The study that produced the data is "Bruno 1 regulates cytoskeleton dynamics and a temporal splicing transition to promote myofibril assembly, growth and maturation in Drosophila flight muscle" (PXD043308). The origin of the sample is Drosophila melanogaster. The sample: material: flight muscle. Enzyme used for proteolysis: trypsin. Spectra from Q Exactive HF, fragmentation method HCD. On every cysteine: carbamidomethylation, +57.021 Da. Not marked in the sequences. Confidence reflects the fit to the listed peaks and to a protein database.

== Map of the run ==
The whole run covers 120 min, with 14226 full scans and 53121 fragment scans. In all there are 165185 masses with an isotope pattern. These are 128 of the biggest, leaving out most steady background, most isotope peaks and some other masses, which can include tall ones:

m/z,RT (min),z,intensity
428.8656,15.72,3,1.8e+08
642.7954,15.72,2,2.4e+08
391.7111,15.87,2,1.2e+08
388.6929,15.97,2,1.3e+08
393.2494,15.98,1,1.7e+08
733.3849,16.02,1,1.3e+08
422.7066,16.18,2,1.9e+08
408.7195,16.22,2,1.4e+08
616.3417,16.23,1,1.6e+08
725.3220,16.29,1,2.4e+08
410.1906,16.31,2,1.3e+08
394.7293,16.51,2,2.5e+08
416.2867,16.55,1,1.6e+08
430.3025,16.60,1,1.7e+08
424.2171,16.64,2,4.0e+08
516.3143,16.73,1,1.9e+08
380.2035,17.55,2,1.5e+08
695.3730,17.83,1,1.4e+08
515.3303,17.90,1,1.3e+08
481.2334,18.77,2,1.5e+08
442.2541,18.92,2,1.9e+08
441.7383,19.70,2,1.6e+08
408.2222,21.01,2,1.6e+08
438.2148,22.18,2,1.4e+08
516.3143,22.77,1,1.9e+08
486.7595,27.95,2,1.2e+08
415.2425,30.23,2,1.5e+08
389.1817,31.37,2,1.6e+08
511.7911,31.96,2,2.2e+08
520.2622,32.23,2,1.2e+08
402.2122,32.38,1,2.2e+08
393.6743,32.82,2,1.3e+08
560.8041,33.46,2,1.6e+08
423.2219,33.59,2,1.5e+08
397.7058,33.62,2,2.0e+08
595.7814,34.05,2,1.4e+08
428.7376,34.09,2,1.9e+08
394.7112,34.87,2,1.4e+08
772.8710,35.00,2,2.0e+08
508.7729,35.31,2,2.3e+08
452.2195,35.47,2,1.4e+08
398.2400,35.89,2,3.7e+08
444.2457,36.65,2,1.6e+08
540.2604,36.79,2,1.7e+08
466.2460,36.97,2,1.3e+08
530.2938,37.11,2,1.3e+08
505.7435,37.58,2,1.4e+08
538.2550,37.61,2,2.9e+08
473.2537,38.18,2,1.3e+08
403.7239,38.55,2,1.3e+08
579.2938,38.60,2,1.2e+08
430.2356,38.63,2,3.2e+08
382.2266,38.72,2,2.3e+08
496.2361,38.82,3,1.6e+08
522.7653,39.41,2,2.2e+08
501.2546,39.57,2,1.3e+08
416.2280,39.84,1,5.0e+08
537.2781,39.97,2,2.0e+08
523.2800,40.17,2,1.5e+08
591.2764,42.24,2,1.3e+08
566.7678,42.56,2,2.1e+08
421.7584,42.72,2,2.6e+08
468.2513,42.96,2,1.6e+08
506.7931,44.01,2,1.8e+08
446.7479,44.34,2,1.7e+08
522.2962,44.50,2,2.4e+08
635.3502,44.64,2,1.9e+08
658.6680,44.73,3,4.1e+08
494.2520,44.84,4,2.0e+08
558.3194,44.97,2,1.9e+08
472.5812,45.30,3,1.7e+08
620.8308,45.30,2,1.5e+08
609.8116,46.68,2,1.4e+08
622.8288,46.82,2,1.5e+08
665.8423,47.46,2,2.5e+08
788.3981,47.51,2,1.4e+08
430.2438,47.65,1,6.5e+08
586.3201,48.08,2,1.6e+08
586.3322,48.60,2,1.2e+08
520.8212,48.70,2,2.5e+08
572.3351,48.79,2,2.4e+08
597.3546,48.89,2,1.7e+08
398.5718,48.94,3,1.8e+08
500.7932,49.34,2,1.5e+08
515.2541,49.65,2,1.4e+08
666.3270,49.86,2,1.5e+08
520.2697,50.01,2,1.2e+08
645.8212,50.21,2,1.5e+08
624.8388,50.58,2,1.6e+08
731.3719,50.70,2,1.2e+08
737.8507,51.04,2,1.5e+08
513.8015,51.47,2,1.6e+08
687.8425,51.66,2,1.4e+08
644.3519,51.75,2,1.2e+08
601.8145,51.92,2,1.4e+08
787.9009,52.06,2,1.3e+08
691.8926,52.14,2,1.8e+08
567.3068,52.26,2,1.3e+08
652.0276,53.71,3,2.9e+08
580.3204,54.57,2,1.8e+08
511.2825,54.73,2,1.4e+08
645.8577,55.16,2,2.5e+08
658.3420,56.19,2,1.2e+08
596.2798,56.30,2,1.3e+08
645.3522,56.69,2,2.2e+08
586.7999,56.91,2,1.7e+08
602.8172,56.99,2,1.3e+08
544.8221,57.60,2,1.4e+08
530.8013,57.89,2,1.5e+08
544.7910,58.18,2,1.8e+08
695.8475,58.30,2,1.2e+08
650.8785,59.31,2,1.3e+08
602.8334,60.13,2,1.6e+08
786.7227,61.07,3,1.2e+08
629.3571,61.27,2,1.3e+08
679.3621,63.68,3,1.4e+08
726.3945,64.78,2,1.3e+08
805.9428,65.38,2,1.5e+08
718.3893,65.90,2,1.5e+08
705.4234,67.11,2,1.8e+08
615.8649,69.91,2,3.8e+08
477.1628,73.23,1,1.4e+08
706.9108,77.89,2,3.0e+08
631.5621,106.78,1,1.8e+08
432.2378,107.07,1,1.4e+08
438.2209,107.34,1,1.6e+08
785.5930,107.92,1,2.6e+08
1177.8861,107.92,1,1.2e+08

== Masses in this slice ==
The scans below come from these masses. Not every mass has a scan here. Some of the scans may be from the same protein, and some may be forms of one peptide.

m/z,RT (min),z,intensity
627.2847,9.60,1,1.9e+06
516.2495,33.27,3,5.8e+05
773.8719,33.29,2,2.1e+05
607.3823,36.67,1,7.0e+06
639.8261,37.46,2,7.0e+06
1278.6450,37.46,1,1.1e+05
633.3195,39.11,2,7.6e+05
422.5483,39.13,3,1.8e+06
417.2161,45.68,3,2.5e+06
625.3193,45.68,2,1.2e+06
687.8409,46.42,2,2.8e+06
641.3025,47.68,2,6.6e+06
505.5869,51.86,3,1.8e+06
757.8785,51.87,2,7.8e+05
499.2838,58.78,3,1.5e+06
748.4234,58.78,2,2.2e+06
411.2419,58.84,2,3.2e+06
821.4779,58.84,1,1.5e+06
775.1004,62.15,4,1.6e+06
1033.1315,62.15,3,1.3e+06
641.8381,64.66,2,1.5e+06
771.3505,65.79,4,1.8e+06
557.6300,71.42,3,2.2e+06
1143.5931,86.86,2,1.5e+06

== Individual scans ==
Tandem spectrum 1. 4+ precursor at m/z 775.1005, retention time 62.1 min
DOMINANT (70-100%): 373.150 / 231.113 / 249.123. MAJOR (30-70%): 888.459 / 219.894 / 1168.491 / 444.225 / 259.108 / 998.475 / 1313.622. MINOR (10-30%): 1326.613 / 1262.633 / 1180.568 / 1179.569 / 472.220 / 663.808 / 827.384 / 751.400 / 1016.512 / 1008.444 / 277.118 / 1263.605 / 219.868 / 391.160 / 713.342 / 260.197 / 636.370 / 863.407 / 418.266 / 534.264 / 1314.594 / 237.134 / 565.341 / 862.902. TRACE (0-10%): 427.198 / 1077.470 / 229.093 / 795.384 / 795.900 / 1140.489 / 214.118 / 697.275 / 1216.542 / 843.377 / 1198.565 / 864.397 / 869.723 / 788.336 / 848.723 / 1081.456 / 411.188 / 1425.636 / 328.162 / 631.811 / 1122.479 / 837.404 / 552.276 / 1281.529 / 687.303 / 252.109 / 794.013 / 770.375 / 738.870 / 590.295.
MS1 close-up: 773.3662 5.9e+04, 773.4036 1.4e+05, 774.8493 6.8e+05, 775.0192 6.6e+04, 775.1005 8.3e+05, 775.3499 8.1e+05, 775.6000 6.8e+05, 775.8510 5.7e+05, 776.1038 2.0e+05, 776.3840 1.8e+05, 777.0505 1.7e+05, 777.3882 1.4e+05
Fragment matches:
mz,ion
260.197,y2 +IK
418.266,y4 +GT
565.341,y5 +F
636.370,y6 +A
751.400,y7 +D
888.459,y8 +H
1016.512,y9 +Q
1179.569,y10 +Y
590.295,y10++
1326.613,y11 +M(+15.99)
663.808,y11++
713.342,y12++ +V
770.375,y13++ +N
827.384,y14++ +N
862.902,y15++ +A
794.013,y20+++
869.723,y22+++ +LN
277.118,b2 +EF
391.160,b3 +N
631.811,y11-CH4SO++
795.384,y14-CH4SO++
259.108,b2-H2O
373.150,b3-H2O
472.220,b4-H2O
1008.444,b9-H2O
1168.491,b10-H2O
249.123,a2
214.118,int NV
229.093,int NN
252.109,int NH
328.162,int NNV
863.407,y15++ M+1
1180.568,y10 M+1
Peptide matches:
#1 EFNVLNHGDCWANNVM(+15.99)YQHDAFGTIK picked at isotope +1 0.98

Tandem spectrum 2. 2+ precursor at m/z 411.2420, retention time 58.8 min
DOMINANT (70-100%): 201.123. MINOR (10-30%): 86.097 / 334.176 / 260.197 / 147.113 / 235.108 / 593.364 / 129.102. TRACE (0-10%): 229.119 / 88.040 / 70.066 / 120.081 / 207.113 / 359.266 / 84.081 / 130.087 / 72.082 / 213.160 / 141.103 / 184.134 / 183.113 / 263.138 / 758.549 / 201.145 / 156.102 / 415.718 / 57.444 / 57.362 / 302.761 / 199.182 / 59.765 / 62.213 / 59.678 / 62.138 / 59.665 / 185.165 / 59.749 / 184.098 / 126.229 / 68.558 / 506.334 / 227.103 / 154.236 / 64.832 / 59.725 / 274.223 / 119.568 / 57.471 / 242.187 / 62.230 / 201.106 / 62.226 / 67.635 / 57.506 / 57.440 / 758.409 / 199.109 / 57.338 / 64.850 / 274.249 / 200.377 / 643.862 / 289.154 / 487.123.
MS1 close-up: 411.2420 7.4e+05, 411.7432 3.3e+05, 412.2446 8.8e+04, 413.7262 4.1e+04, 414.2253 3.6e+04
Fragment matches:
mz,ion
147.113,y1 +K
260.197,y2 +L
359.266,y3 +V
506.334,y4 +F
593.364,y5 +S
229.119,b2 +DL
129.102,y1-H2O
130.087,y1-NH3
242.187,y2-H2O
88.040,a1
201.123,a2
185.165,int VL-CO
207.113,int SF-CO
213.160,int VL
235.108,int SF
334.176,int SFV
72.082,imm(V)
84.081,imm(K-NH3)
86.097,imm(L/I)
120.081,imm(F)
Peptide matches:
#1 DLSFVLK 0.95

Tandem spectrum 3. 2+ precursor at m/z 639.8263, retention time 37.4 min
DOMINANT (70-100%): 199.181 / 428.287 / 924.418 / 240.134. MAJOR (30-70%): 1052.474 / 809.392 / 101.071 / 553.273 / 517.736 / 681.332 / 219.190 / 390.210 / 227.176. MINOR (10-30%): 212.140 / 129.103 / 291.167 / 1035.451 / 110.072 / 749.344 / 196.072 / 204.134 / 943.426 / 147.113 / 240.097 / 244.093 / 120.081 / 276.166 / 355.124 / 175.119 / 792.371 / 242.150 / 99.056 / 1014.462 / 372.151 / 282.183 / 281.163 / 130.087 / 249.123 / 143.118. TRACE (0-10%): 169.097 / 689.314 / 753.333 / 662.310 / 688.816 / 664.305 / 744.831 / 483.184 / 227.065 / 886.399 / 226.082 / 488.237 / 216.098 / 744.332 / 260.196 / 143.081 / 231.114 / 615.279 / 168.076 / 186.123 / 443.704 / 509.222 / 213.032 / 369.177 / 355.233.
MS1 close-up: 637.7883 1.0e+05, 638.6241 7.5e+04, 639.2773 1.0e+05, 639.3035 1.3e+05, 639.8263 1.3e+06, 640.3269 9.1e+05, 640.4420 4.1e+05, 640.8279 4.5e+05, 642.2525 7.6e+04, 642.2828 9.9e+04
Fragment matches:
mz,ion
175.119,y1 +R
276.166,y2 +T
390.210,y3 +N
553.273,y4 +Y
681.332,y5 +Q
809.392,y6 +Q
924.418,y7 +D
1052.474,y8 +Q
227.176,b2 +LL
355.233,b3 +Q
664.305,y5-NH3
792.371,y6-NH3
1035.451,y8-NH3
517.736,y8-H2O++
199.181,a2
216.098,int NT
242.150,int LQ
244.093,int QD
372.151,int QDQ
101.071,imm(Q)
Peptide matches:
#1 LLQDQQYNTR 0.99

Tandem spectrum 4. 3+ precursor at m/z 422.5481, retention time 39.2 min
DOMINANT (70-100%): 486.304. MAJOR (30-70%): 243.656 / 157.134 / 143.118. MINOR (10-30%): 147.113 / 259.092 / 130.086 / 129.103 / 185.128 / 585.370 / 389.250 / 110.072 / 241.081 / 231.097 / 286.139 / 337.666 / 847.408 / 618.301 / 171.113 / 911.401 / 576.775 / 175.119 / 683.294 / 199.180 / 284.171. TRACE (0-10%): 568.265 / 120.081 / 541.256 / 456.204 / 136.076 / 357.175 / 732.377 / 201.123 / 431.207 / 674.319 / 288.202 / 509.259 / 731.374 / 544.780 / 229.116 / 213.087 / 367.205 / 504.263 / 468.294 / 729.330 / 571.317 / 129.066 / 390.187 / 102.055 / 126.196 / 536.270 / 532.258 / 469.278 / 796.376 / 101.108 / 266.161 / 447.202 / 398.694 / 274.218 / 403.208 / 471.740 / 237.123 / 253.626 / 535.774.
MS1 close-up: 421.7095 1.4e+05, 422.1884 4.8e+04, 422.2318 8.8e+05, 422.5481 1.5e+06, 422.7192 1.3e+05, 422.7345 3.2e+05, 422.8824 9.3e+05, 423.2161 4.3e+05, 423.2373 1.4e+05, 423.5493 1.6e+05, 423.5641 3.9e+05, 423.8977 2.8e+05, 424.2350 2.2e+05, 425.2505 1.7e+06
Fragment matches:
mz,ion
147.113,y1 +K
284.171,y2 +H
431.207,y3 +M(+15.99)
568.265,y4 +H
683.294,y5 +D
796.376,y6 +L
398.694,y6++
911.401,y7 +D
456.204,y7++
541.256,y9++ +GL
576.775,y10++ +A
185.128,b2 +LA
129.103,y1-H2O
130.086,y1-NH3
266.161,y2-H2O
732.377,y6-CH4SO
847.408,y7-CH4SO
447.202,y7-H2O++
509.259,y9-CH4SO++
532.258,y9-H2O++
544.780,y10-CH4SO++
157.134,a2
286.139,int GLD
357.175,int AGLD
101.108,imm(K)
110.072,imm(H)
Peptide matches:
#1 LAGLDLDHM(+15.99)HK 0.99

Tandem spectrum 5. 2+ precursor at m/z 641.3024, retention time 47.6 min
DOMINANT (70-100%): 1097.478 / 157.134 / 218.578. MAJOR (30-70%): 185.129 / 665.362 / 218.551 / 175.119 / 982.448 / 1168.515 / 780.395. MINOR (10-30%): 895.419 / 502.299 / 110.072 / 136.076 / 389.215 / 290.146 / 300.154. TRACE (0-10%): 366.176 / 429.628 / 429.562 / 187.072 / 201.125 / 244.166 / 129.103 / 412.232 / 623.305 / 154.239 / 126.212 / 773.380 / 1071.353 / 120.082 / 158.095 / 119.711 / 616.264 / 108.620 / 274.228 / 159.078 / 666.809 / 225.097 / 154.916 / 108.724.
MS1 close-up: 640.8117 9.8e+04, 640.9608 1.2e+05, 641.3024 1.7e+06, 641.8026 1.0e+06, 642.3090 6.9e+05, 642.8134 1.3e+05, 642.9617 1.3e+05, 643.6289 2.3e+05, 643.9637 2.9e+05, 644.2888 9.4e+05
Fragment matches:
mz,ion
175.119,y1 +R
290.146,y2 +D
389.215,y3 +V
502.299,y4 +L
665.362,y5 +Y
780.395,y6 +D
895.419,y7 +D
982.448,y8 +S
1097.478,y9 +D
1168.515,y10 +A
185.129,b2 +LA
300.154,b3 +D
158.095,y1-NH3
157.134,a2
159.078,int AD-CO
187.072,int AD
136.076,imm(Y)
Peptide matches:
#1 LADSDDYLVDR 0.99

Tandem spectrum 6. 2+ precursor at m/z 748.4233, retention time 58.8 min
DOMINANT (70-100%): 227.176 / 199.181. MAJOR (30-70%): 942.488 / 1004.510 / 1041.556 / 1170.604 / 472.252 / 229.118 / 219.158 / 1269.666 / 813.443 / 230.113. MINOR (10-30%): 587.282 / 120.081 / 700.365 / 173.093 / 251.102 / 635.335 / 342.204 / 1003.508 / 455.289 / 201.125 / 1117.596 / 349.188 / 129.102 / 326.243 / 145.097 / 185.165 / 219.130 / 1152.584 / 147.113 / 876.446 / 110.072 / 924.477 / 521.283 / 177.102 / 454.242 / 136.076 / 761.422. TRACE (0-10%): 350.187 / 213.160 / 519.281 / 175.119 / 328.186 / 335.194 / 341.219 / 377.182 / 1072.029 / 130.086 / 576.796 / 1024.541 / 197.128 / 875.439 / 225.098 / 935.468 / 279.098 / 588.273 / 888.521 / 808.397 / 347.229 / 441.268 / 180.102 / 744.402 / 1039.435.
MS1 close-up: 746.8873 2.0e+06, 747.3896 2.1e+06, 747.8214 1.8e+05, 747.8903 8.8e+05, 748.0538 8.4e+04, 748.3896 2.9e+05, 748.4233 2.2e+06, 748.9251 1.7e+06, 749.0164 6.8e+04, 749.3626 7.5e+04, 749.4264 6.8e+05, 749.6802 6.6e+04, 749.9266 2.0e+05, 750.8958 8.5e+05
Fragment matches:
mz,ion
147.113,y1 +K
335.194,y3 +ST
472.252,y4 +H
587.282,y5 +D
700.365,y6 +I
813.443,y7 +L
942.488,y8 +E
1041.556,y9 +V
521.283,y9++
1170.604,y10 +E
1269.666,y11 +V
635.335,y11++
227.176,b2 +LL
326.243,b3 +V
455.289,b4 +E
129.102,y1-H2O
130.086,y1-NH3
454.242,y4-H2O
924.477,y8-H2O
1024.541,y9-NH3
1152.584,y10-H2O
576.796,y10-H2O++
199.181,a2
185.165,int LV-CO
201.125,int VE-CO
213.160,int LV
225.098,int HS
229.118,int VE
328.186,int VEV
342.204,int LVE
441.268,int LVEV
110.072,imm(H)
Peptide matches:
#1 LLVEVELIDHSTK 0.99
Another precursor seems to contribute: TAGFIGADQLGDSLK, charge 2, m/z 746.89; its peaks: b2 173.093, b3 230.113, y3 347.229, b4 377.182, y5 519.281, y10 1003.508

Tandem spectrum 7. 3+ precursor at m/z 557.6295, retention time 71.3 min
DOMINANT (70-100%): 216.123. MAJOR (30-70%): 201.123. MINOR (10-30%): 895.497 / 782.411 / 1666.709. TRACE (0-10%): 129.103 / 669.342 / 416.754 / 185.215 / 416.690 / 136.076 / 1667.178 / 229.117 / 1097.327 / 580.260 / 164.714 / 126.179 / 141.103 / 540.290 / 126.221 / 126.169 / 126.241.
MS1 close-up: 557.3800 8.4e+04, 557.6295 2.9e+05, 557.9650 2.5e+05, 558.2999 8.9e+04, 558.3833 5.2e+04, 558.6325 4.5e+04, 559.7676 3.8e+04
Fragment matches:
mz,ion
540.290,y4
669.342,y5 +E
782.411,y6 +L
895.497,y7 +L
229.117,b2 +DL
201.123,a2
136.076,imm(Y)
Peptide matches:
#1 DLGVDYILLEDLHR 0.90

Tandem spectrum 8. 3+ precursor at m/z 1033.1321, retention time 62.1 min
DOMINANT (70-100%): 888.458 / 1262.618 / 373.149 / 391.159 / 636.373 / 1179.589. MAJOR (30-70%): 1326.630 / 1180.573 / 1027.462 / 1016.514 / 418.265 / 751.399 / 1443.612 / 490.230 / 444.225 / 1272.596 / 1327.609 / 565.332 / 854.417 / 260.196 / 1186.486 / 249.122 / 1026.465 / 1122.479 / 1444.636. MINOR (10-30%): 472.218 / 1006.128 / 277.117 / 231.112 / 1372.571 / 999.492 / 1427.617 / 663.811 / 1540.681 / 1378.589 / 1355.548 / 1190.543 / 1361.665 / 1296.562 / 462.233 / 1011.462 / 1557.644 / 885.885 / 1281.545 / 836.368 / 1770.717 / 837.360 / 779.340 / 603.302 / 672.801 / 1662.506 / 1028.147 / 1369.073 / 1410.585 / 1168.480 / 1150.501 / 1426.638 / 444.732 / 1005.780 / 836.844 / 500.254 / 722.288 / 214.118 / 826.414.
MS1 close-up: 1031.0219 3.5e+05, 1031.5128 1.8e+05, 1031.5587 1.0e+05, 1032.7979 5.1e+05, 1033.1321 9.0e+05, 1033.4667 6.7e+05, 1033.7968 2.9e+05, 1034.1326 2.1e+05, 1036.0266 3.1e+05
Fragment matches:
mz,ion
260.196,y2 +IK
418.265,y4 +GT
565.332,y5 +F
636.373,y6 +A
751.399,y7 +D
888.458,y8 +H
444.732,y8++
1016.514,y9 +Q
1179.589,y10 +Y
1326.630,y11 +M(+15.99)
663.811,y11++
277.117,b2 +EF
391.159,b3 +N
490.230,b4 +V
854.417,b7 +LNH
1026.465,b9 +GD
1186.486,b10 +C
1372.571,b11 +W
1443.612,b12 +A
1557.644,b13 +N
779.340,b13++
885.885,b15++ +NV
999.492,y9-NH3
500.254,y9-NH3++
1262.618,y11-CH4SO
1027.462,y17-NH3++
373.149,b3-H2O
472.218,b4-H2O
1168.480,b10-H2O
1355.548,b11-NH3
1410.585,b24-NH3++
249.122,a2
462.233,a4
826.414,a7
1011.462,precursor-CH4SO+++
214.118,int NV
Peptide matches:
#1 EFNVLNHGDCWANNVM(+15.99)YQHDAFGTIK picked at isotope +1 0.90
#2 EFNVLNHGDCWANN(+0.98)VM(+15.99)YQHDAFGTIK 0.05

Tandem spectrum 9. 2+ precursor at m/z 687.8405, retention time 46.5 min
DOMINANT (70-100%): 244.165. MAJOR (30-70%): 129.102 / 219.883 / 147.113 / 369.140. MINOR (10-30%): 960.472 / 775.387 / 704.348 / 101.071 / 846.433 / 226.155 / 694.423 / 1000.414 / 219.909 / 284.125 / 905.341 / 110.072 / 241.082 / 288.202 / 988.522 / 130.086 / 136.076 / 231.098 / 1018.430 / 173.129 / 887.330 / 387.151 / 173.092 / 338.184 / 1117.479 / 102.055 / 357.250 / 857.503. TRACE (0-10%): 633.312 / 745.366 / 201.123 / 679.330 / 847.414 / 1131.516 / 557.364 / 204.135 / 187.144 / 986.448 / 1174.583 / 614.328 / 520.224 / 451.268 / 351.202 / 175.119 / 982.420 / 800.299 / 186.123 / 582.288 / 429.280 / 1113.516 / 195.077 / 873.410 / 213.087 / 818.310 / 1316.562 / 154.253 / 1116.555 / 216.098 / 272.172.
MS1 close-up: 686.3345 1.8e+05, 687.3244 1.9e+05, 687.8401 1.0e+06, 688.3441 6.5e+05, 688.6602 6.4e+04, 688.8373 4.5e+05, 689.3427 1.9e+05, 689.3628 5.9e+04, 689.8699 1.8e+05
Fragment matches:
mz,ion
147.113,y1 +K
244.165,y2 +P
357.250,y3 +L
557.364,y5 +SI
694.423,y6 +H
988.522,y8 +MY
387.151,b3 +EEQ
818.310,b6 +MYH
905.341,b7 +S
1018.430,b8 +I
1131.516,b9 +L
129.102,y1-H2O
130.086,y1-NH3
226.155,y2-H2O
241.082,b2-H2O
369.140,b3-H2O
800.299,b6-H2O
887.330,b7-H2O
1000.414,b8-H2O
1113.516,b9-H2O
102.055,a1
231.098,a2
679.330,precursor-NH3++
173.129,int SI-CO
201.123,int SI
338.184,int HSI
451.268,int HSIL
101.071,imm(Q)
110.072,imm(H)
136.076,imm(Y)
Peptide matches:
#1 EEQMYHSILPK 0.99

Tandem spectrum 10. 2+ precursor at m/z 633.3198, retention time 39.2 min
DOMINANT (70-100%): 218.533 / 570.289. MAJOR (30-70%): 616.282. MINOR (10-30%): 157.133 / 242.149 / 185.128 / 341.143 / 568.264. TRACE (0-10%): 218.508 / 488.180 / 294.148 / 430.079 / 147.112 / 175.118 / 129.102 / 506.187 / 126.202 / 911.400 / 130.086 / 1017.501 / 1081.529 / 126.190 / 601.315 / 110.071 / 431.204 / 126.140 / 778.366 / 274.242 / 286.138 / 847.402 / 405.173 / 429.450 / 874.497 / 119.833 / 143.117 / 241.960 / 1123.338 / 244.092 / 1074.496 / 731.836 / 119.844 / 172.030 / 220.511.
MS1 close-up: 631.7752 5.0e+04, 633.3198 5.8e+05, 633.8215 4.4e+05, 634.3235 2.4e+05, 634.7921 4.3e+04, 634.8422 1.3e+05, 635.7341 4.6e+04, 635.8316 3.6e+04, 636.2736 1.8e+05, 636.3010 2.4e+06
Same neutral mass as scan 4, at another charge and at about the same time. Recurring here: scan 4's b2, y1, y3, y4 and y7.
Fragment matches:
mz,ion
147.112,y1 +K
431.204,y3 +M(+15.99)H
568.264,y4 +H
911.400,y7 +DLD
185.128,b2 +LA
242.149,b3 +G
129.102,y1-H2O
130.086,y1-NH3
778.366,y6-H2O
847.402,y7-CH4SO
1017.501,y9-CH4SO
157.133,a2
601.315,precursor-CH4SO++
286.138,int GLD
110.071,imm(H)
Peptide matches:
#1 LAGLDLDHM(+15.99)HK 0.98

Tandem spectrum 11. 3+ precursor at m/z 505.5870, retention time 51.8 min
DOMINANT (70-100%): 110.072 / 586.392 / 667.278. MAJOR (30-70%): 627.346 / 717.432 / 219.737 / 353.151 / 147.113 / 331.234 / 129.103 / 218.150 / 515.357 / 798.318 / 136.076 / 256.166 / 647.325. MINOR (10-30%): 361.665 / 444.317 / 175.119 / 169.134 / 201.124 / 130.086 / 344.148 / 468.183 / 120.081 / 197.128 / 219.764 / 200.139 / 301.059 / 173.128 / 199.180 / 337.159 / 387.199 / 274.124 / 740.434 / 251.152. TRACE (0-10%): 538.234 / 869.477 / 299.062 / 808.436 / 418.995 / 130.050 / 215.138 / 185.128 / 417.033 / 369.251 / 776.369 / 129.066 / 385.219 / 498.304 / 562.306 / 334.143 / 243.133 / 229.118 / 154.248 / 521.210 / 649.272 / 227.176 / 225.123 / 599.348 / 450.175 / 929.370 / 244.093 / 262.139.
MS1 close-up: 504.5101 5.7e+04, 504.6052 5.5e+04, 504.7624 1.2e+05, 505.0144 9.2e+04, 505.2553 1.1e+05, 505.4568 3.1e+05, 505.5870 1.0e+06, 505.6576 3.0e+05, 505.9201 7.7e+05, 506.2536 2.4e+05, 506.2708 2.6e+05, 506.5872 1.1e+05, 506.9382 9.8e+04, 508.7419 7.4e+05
Fragment matches:
mz,ion
147.113,y1 +K
218.150,y2 +A
331.234,y3 +L
444.317,y4 +I
515.357,y5 +A
586.392,y6 +A
717.432,y7 +M
337.159,b3 +AQH
538.234,b5 +SN
667.278,b6 +E
334.143,b6++
798.318,b7 +M
129.103,y1-H2O
130.086,y1-NH3
200.139,y2-H2O
201.124,y2-NH3
521.210,b5-NH3
649.272,b6-H2O
185.128,int AI
199.180,int IL-CO
227.176,int IL
244.093,int NE
256.166,int AAI
274.124,int MAA
369.251,int AAIL
468.183,int HSNE
110.072,imm(H)
Peptide matches:
#1 AQHSNEMMAAILAK 0.99
Another precursor seems to contribute: IRDLELELEEEK, charge 3, m/z 505.94; its peaks: b3 385.219, b4 498.304, b5 627.346, y5 647.325, b6 740.434, y6 776.369, b7 869.477

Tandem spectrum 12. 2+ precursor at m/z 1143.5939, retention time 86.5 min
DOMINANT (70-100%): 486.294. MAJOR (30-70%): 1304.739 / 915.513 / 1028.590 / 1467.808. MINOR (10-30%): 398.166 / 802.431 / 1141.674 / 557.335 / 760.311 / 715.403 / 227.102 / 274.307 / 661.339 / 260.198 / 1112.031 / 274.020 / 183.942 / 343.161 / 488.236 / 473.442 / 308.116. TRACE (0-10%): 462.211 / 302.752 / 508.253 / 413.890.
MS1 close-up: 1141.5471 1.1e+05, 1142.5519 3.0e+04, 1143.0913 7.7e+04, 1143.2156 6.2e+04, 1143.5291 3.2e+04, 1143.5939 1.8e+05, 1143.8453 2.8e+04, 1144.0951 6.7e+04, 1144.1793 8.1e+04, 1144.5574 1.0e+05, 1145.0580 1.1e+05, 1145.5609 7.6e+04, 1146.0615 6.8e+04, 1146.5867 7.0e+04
Fragment matches:
mz,ion
260.198,y2 +LK
486.294,y4 +PE
557.335,y5 +A
715.403,y7 +SA
802.431,y8 +S
915.513,y9 +L
1028.590,y10 +I
1141.674,y11 +L
1304.739,y12 +Y
1467.808,y13 +Y
227.102,int PE
343.161,int NDL
398.166,int PAND
Peptide matches:
#1 YGSPANDLYYLILSSAAPELK picked at isotope +1 0.98

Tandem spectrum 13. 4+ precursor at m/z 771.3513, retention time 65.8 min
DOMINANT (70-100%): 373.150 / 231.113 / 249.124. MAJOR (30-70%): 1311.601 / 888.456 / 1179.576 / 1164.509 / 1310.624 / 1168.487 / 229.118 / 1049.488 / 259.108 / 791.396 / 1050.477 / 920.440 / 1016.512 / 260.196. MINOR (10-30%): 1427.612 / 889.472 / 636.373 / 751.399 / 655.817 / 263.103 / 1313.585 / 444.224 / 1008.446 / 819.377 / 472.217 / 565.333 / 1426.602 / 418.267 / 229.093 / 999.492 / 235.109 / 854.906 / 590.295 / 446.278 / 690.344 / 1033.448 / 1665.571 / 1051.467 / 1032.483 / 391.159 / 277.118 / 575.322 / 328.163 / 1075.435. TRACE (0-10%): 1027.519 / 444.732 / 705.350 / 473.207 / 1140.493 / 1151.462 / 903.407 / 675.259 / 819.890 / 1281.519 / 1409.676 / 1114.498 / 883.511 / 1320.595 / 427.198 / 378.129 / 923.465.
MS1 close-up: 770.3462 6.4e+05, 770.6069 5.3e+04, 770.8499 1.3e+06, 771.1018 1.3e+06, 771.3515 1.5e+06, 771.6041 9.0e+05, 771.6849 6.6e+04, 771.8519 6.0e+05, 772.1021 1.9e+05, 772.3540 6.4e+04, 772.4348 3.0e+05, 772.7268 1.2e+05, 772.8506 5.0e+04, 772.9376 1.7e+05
Fragment matches:
mz,ion
260.196,y2 +IK
418.267,y4 +GT
565.333,y5 +F
636.373,y6 +A
751.399,y7 +D
888.456,y8 +H
444.732,y8++
1016.512,y9 +Q
1179.576,y10 +Y
590.295,y10++
1310.624,y11 +M
655.817,y11++
1409.676,y12 +V
705.350,y12++
819.377,y14++ +NN
854.906,y15++ +A
277.118,b2 +EF
391.159,b3 +N
999.492,y9-NH3
259.108,b2-H2O
373.150,b3-H2O
472.217,b4-H2O
473.207,b4-NH3
1008.446,b9-H2O
1168.487,b10-H2O
1426.602,b12-NH3
249.124,a2
229.093,int NN
328.163,int NNV
1427.612,b12-NH3 M+1
Peptide matches:
#1 EFNVLNHGDCWANNVMYQHDAFGTIK picked at isotope +2 0.98

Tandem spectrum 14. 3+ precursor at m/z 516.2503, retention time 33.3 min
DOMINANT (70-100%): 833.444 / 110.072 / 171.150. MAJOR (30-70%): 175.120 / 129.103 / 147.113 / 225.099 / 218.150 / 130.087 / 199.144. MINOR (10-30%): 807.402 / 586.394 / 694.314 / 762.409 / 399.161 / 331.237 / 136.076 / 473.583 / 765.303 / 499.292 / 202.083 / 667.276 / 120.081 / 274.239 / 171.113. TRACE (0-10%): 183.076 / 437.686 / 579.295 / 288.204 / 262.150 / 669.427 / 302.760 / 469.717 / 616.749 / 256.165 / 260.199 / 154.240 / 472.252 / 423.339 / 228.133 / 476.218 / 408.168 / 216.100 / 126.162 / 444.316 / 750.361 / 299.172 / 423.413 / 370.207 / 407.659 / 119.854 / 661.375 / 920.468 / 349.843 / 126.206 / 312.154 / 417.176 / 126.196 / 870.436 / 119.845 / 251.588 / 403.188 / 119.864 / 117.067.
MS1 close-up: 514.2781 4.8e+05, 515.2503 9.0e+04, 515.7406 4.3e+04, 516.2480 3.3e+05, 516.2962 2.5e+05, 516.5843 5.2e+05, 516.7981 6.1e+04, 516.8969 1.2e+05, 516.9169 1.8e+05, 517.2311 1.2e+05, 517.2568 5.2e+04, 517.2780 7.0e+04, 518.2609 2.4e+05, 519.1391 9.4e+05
Relative to scan 11, the neutral mass is about 31.99 Da heavier. Recurring here: that scan's b6, y1, y2, y3, y4 and y6.
Fragment matches:
mz,ion
147.113,y1 +K
218.150,y2 +A
331.237,y3 +L
444.316,y4 +I
586.394,y6 +AA
667.276,b6
407.659,b7++ +M(+15.99)
129.103,y1-H2O
130.087,y1-NH3
669.427,y7-CH4SO
183.076,b2-NH3
256.165,int AAI
110.072,imm(H)
Peptide matches:
#1 AQHSNEM(+15.99)M(+15.99)AAILAK 0.99

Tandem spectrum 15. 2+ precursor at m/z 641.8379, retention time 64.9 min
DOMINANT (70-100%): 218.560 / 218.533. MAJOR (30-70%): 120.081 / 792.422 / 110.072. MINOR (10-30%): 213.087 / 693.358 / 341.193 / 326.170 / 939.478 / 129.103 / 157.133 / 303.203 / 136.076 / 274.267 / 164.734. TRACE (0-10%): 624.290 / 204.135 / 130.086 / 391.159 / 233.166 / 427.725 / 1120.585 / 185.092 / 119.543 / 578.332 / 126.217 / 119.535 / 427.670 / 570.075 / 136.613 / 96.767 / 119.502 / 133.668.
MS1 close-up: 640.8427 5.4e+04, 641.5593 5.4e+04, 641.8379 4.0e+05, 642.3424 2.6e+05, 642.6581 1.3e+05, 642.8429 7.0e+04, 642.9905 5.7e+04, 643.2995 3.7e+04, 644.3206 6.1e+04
Fragment matches:
mz,ion
204.135,y2 +GK
303.203,y3 +V
578.332,y5 +FQ
693.358,y6 +D
792.422,y7 +V
129.103,y1-H2O
130.086,y1-NH3
213.087,b2-H2O
326.170,b3-H2O
391.159,int DFQ
120.081,imm(F)
Peptide matches:
#1 ETLFVDFQVGK 0.99

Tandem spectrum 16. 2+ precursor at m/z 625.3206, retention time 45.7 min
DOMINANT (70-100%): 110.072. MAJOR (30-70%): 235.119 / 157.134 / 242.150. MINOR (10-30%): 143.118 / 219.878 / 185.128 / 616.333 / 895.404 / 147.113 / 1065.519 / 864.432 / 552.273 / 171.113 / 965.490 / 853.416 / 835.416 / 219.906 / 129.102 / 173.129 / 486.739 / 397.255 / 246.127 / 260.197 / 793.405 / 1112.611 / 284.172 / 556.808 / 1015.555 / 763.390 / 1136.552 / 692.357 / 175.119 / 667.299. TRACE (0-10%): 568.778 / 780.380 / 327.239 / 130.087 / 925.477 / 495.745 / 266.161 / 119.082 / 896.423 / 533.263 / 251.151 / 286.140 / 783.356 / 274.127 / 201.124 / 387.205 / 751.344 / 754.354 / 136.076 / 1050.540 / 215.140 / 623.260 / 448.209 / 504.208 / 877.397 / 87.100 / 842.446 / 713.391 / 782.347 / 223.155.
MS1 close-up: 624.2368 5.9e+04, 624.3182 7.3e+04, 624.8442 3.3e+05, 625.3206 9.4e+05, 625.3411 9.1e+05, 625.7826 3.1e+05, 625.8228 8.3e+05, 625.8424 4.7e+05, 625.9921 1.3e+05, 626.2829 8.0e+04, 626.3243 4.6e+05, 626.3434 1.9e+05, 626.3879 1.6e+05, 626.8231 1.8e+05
Compared with scan 4, this peptide measures about 16.00 Da lighter. Recurring here: scan 4's b2, y1 and y2. Moved by the same mass, divided by the ion's charge: scan 4's y4 to 552.273, y5 to 667.299, y6 to 780.380, y7 to 895.404, y7++ to 448.209.
Fragment matches:
mz,ion
147.113,y1 +K
284.172,y2 +H
552.273,y4 +HM
667.299,y5 +D
780.380,y6 +L
895.404,y7 +D
448.209,y7++
1065.519,y9 +GL
533.263,y9++
1136.552,y10 +A
568.778,y10++
185.128,b2 +LA
242.150,b3 +G
129.102,y1-H2O
130.087,y1-NH3
266.161,y2-H2O
877.397,y7-H2O
495.745,y8-H2O++
157.134,a2
143.118,int GL-CO
171.113,int GL
286.140,int GLD
110.072,imm(H)
Peptide matches:
#1 LAGLDLDHMHK 0.99
Another precursor seems to contribute: HPGSFDIVHIK, charge 2, m/z 625.34; its peaks: b2 235.119, y2 260.197, y3 397.255, b7 754.354, b8 853.416, y9 1015.555, y10 1112.611

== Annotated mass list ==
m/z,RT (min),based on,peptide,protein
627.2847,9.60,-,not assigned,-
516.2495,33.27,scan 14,AQHSNEM(+15.99)M(+15.99)AAILAK,IP12379p (Q29QT8)
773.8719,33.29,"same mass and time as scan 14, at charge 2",AQHSNEM(+15.99)M(+15.99)AAILAK,IP12379p (Q29QT8)
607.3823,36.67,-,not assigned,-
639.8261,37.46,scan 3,LLQDQQYNTR,IP12379p (Q29QT8)
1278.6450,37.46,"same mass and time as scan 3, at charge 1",LLQDQQYNTR,IP12379p (Q29QT8)
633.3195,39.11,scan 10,LAGLDLDHM(+15.99)HK,IP12379p (Q29QT8)
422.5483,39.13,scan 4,LAGLDLDHM(+15.99)HK,IP12379p (Q29QT8)
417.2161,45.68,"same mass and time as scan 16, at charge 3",LAGLDLDHMHK,IP12379p (Q29QT8)
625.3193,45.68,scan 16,LAGLDLDHMHK,IP12379p (Q29QT8)
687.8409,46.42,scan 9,EEQMYHSILPK,IP12379p (Q29QT8)
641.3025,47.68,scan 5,LADSDDYLVDR,IP12379p (Q29QT8)
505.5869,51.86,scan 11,AQHSNEMMAAILAK,IP12379p (Q29QT8)
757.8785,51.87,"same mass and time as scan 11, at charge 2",AQHSNEMMAAILAK,IP12379p (Q29QT8)
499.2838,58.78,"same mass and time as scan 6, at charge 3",LLVEVELIDHSTK,IP12379p (Q29QT8)
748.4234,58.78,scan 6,LLVEVELIDHSTK,IP12379p (Q29QT8)
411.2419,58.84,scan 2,DLSFVLK,IP12379p (Q29QT8)
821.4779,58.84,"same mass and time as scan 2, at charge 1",DLSFVLK,IP12379p (Q29QT8)
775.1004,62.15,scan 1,EFNVLNHGDCWANNVM(+15.99)YQHDAFGTIK picked at isotope +1,IP12379p (Q29QT8)
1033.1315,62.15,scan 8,EFNVLNHGDCWANNVM(+15.99)YQHDAFGTIK picked at isotope +1,IP12379p (Q29QT8)
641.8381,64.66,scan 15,ETLFVDFQVGK,IP12379p (Q29QT8)
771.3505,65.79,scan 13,EFNVLNHGDCWANNVMYQHDAFGTIK picked at isotope +2,IP12379p (Q29QT8)
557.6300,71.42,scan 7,DLGVDYILLEDLHR,IP12379p (Q29QT8)
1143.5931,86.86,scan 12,YGSPANDLYYLILSSAAPELK picked at isotope +1,IP12379p (Q29QT8)

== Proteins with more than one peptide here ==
- Scans 1, 2, 3, 4, 5, 6, 7, 8, 9, 10, 11, 12, 13, 14, 15 and 16: 11 peptides of IP12379p (Q29QT8). These scans cover residues 64-97, 104-114, 138-151, 160-170 and 235-313 of its 419 residues.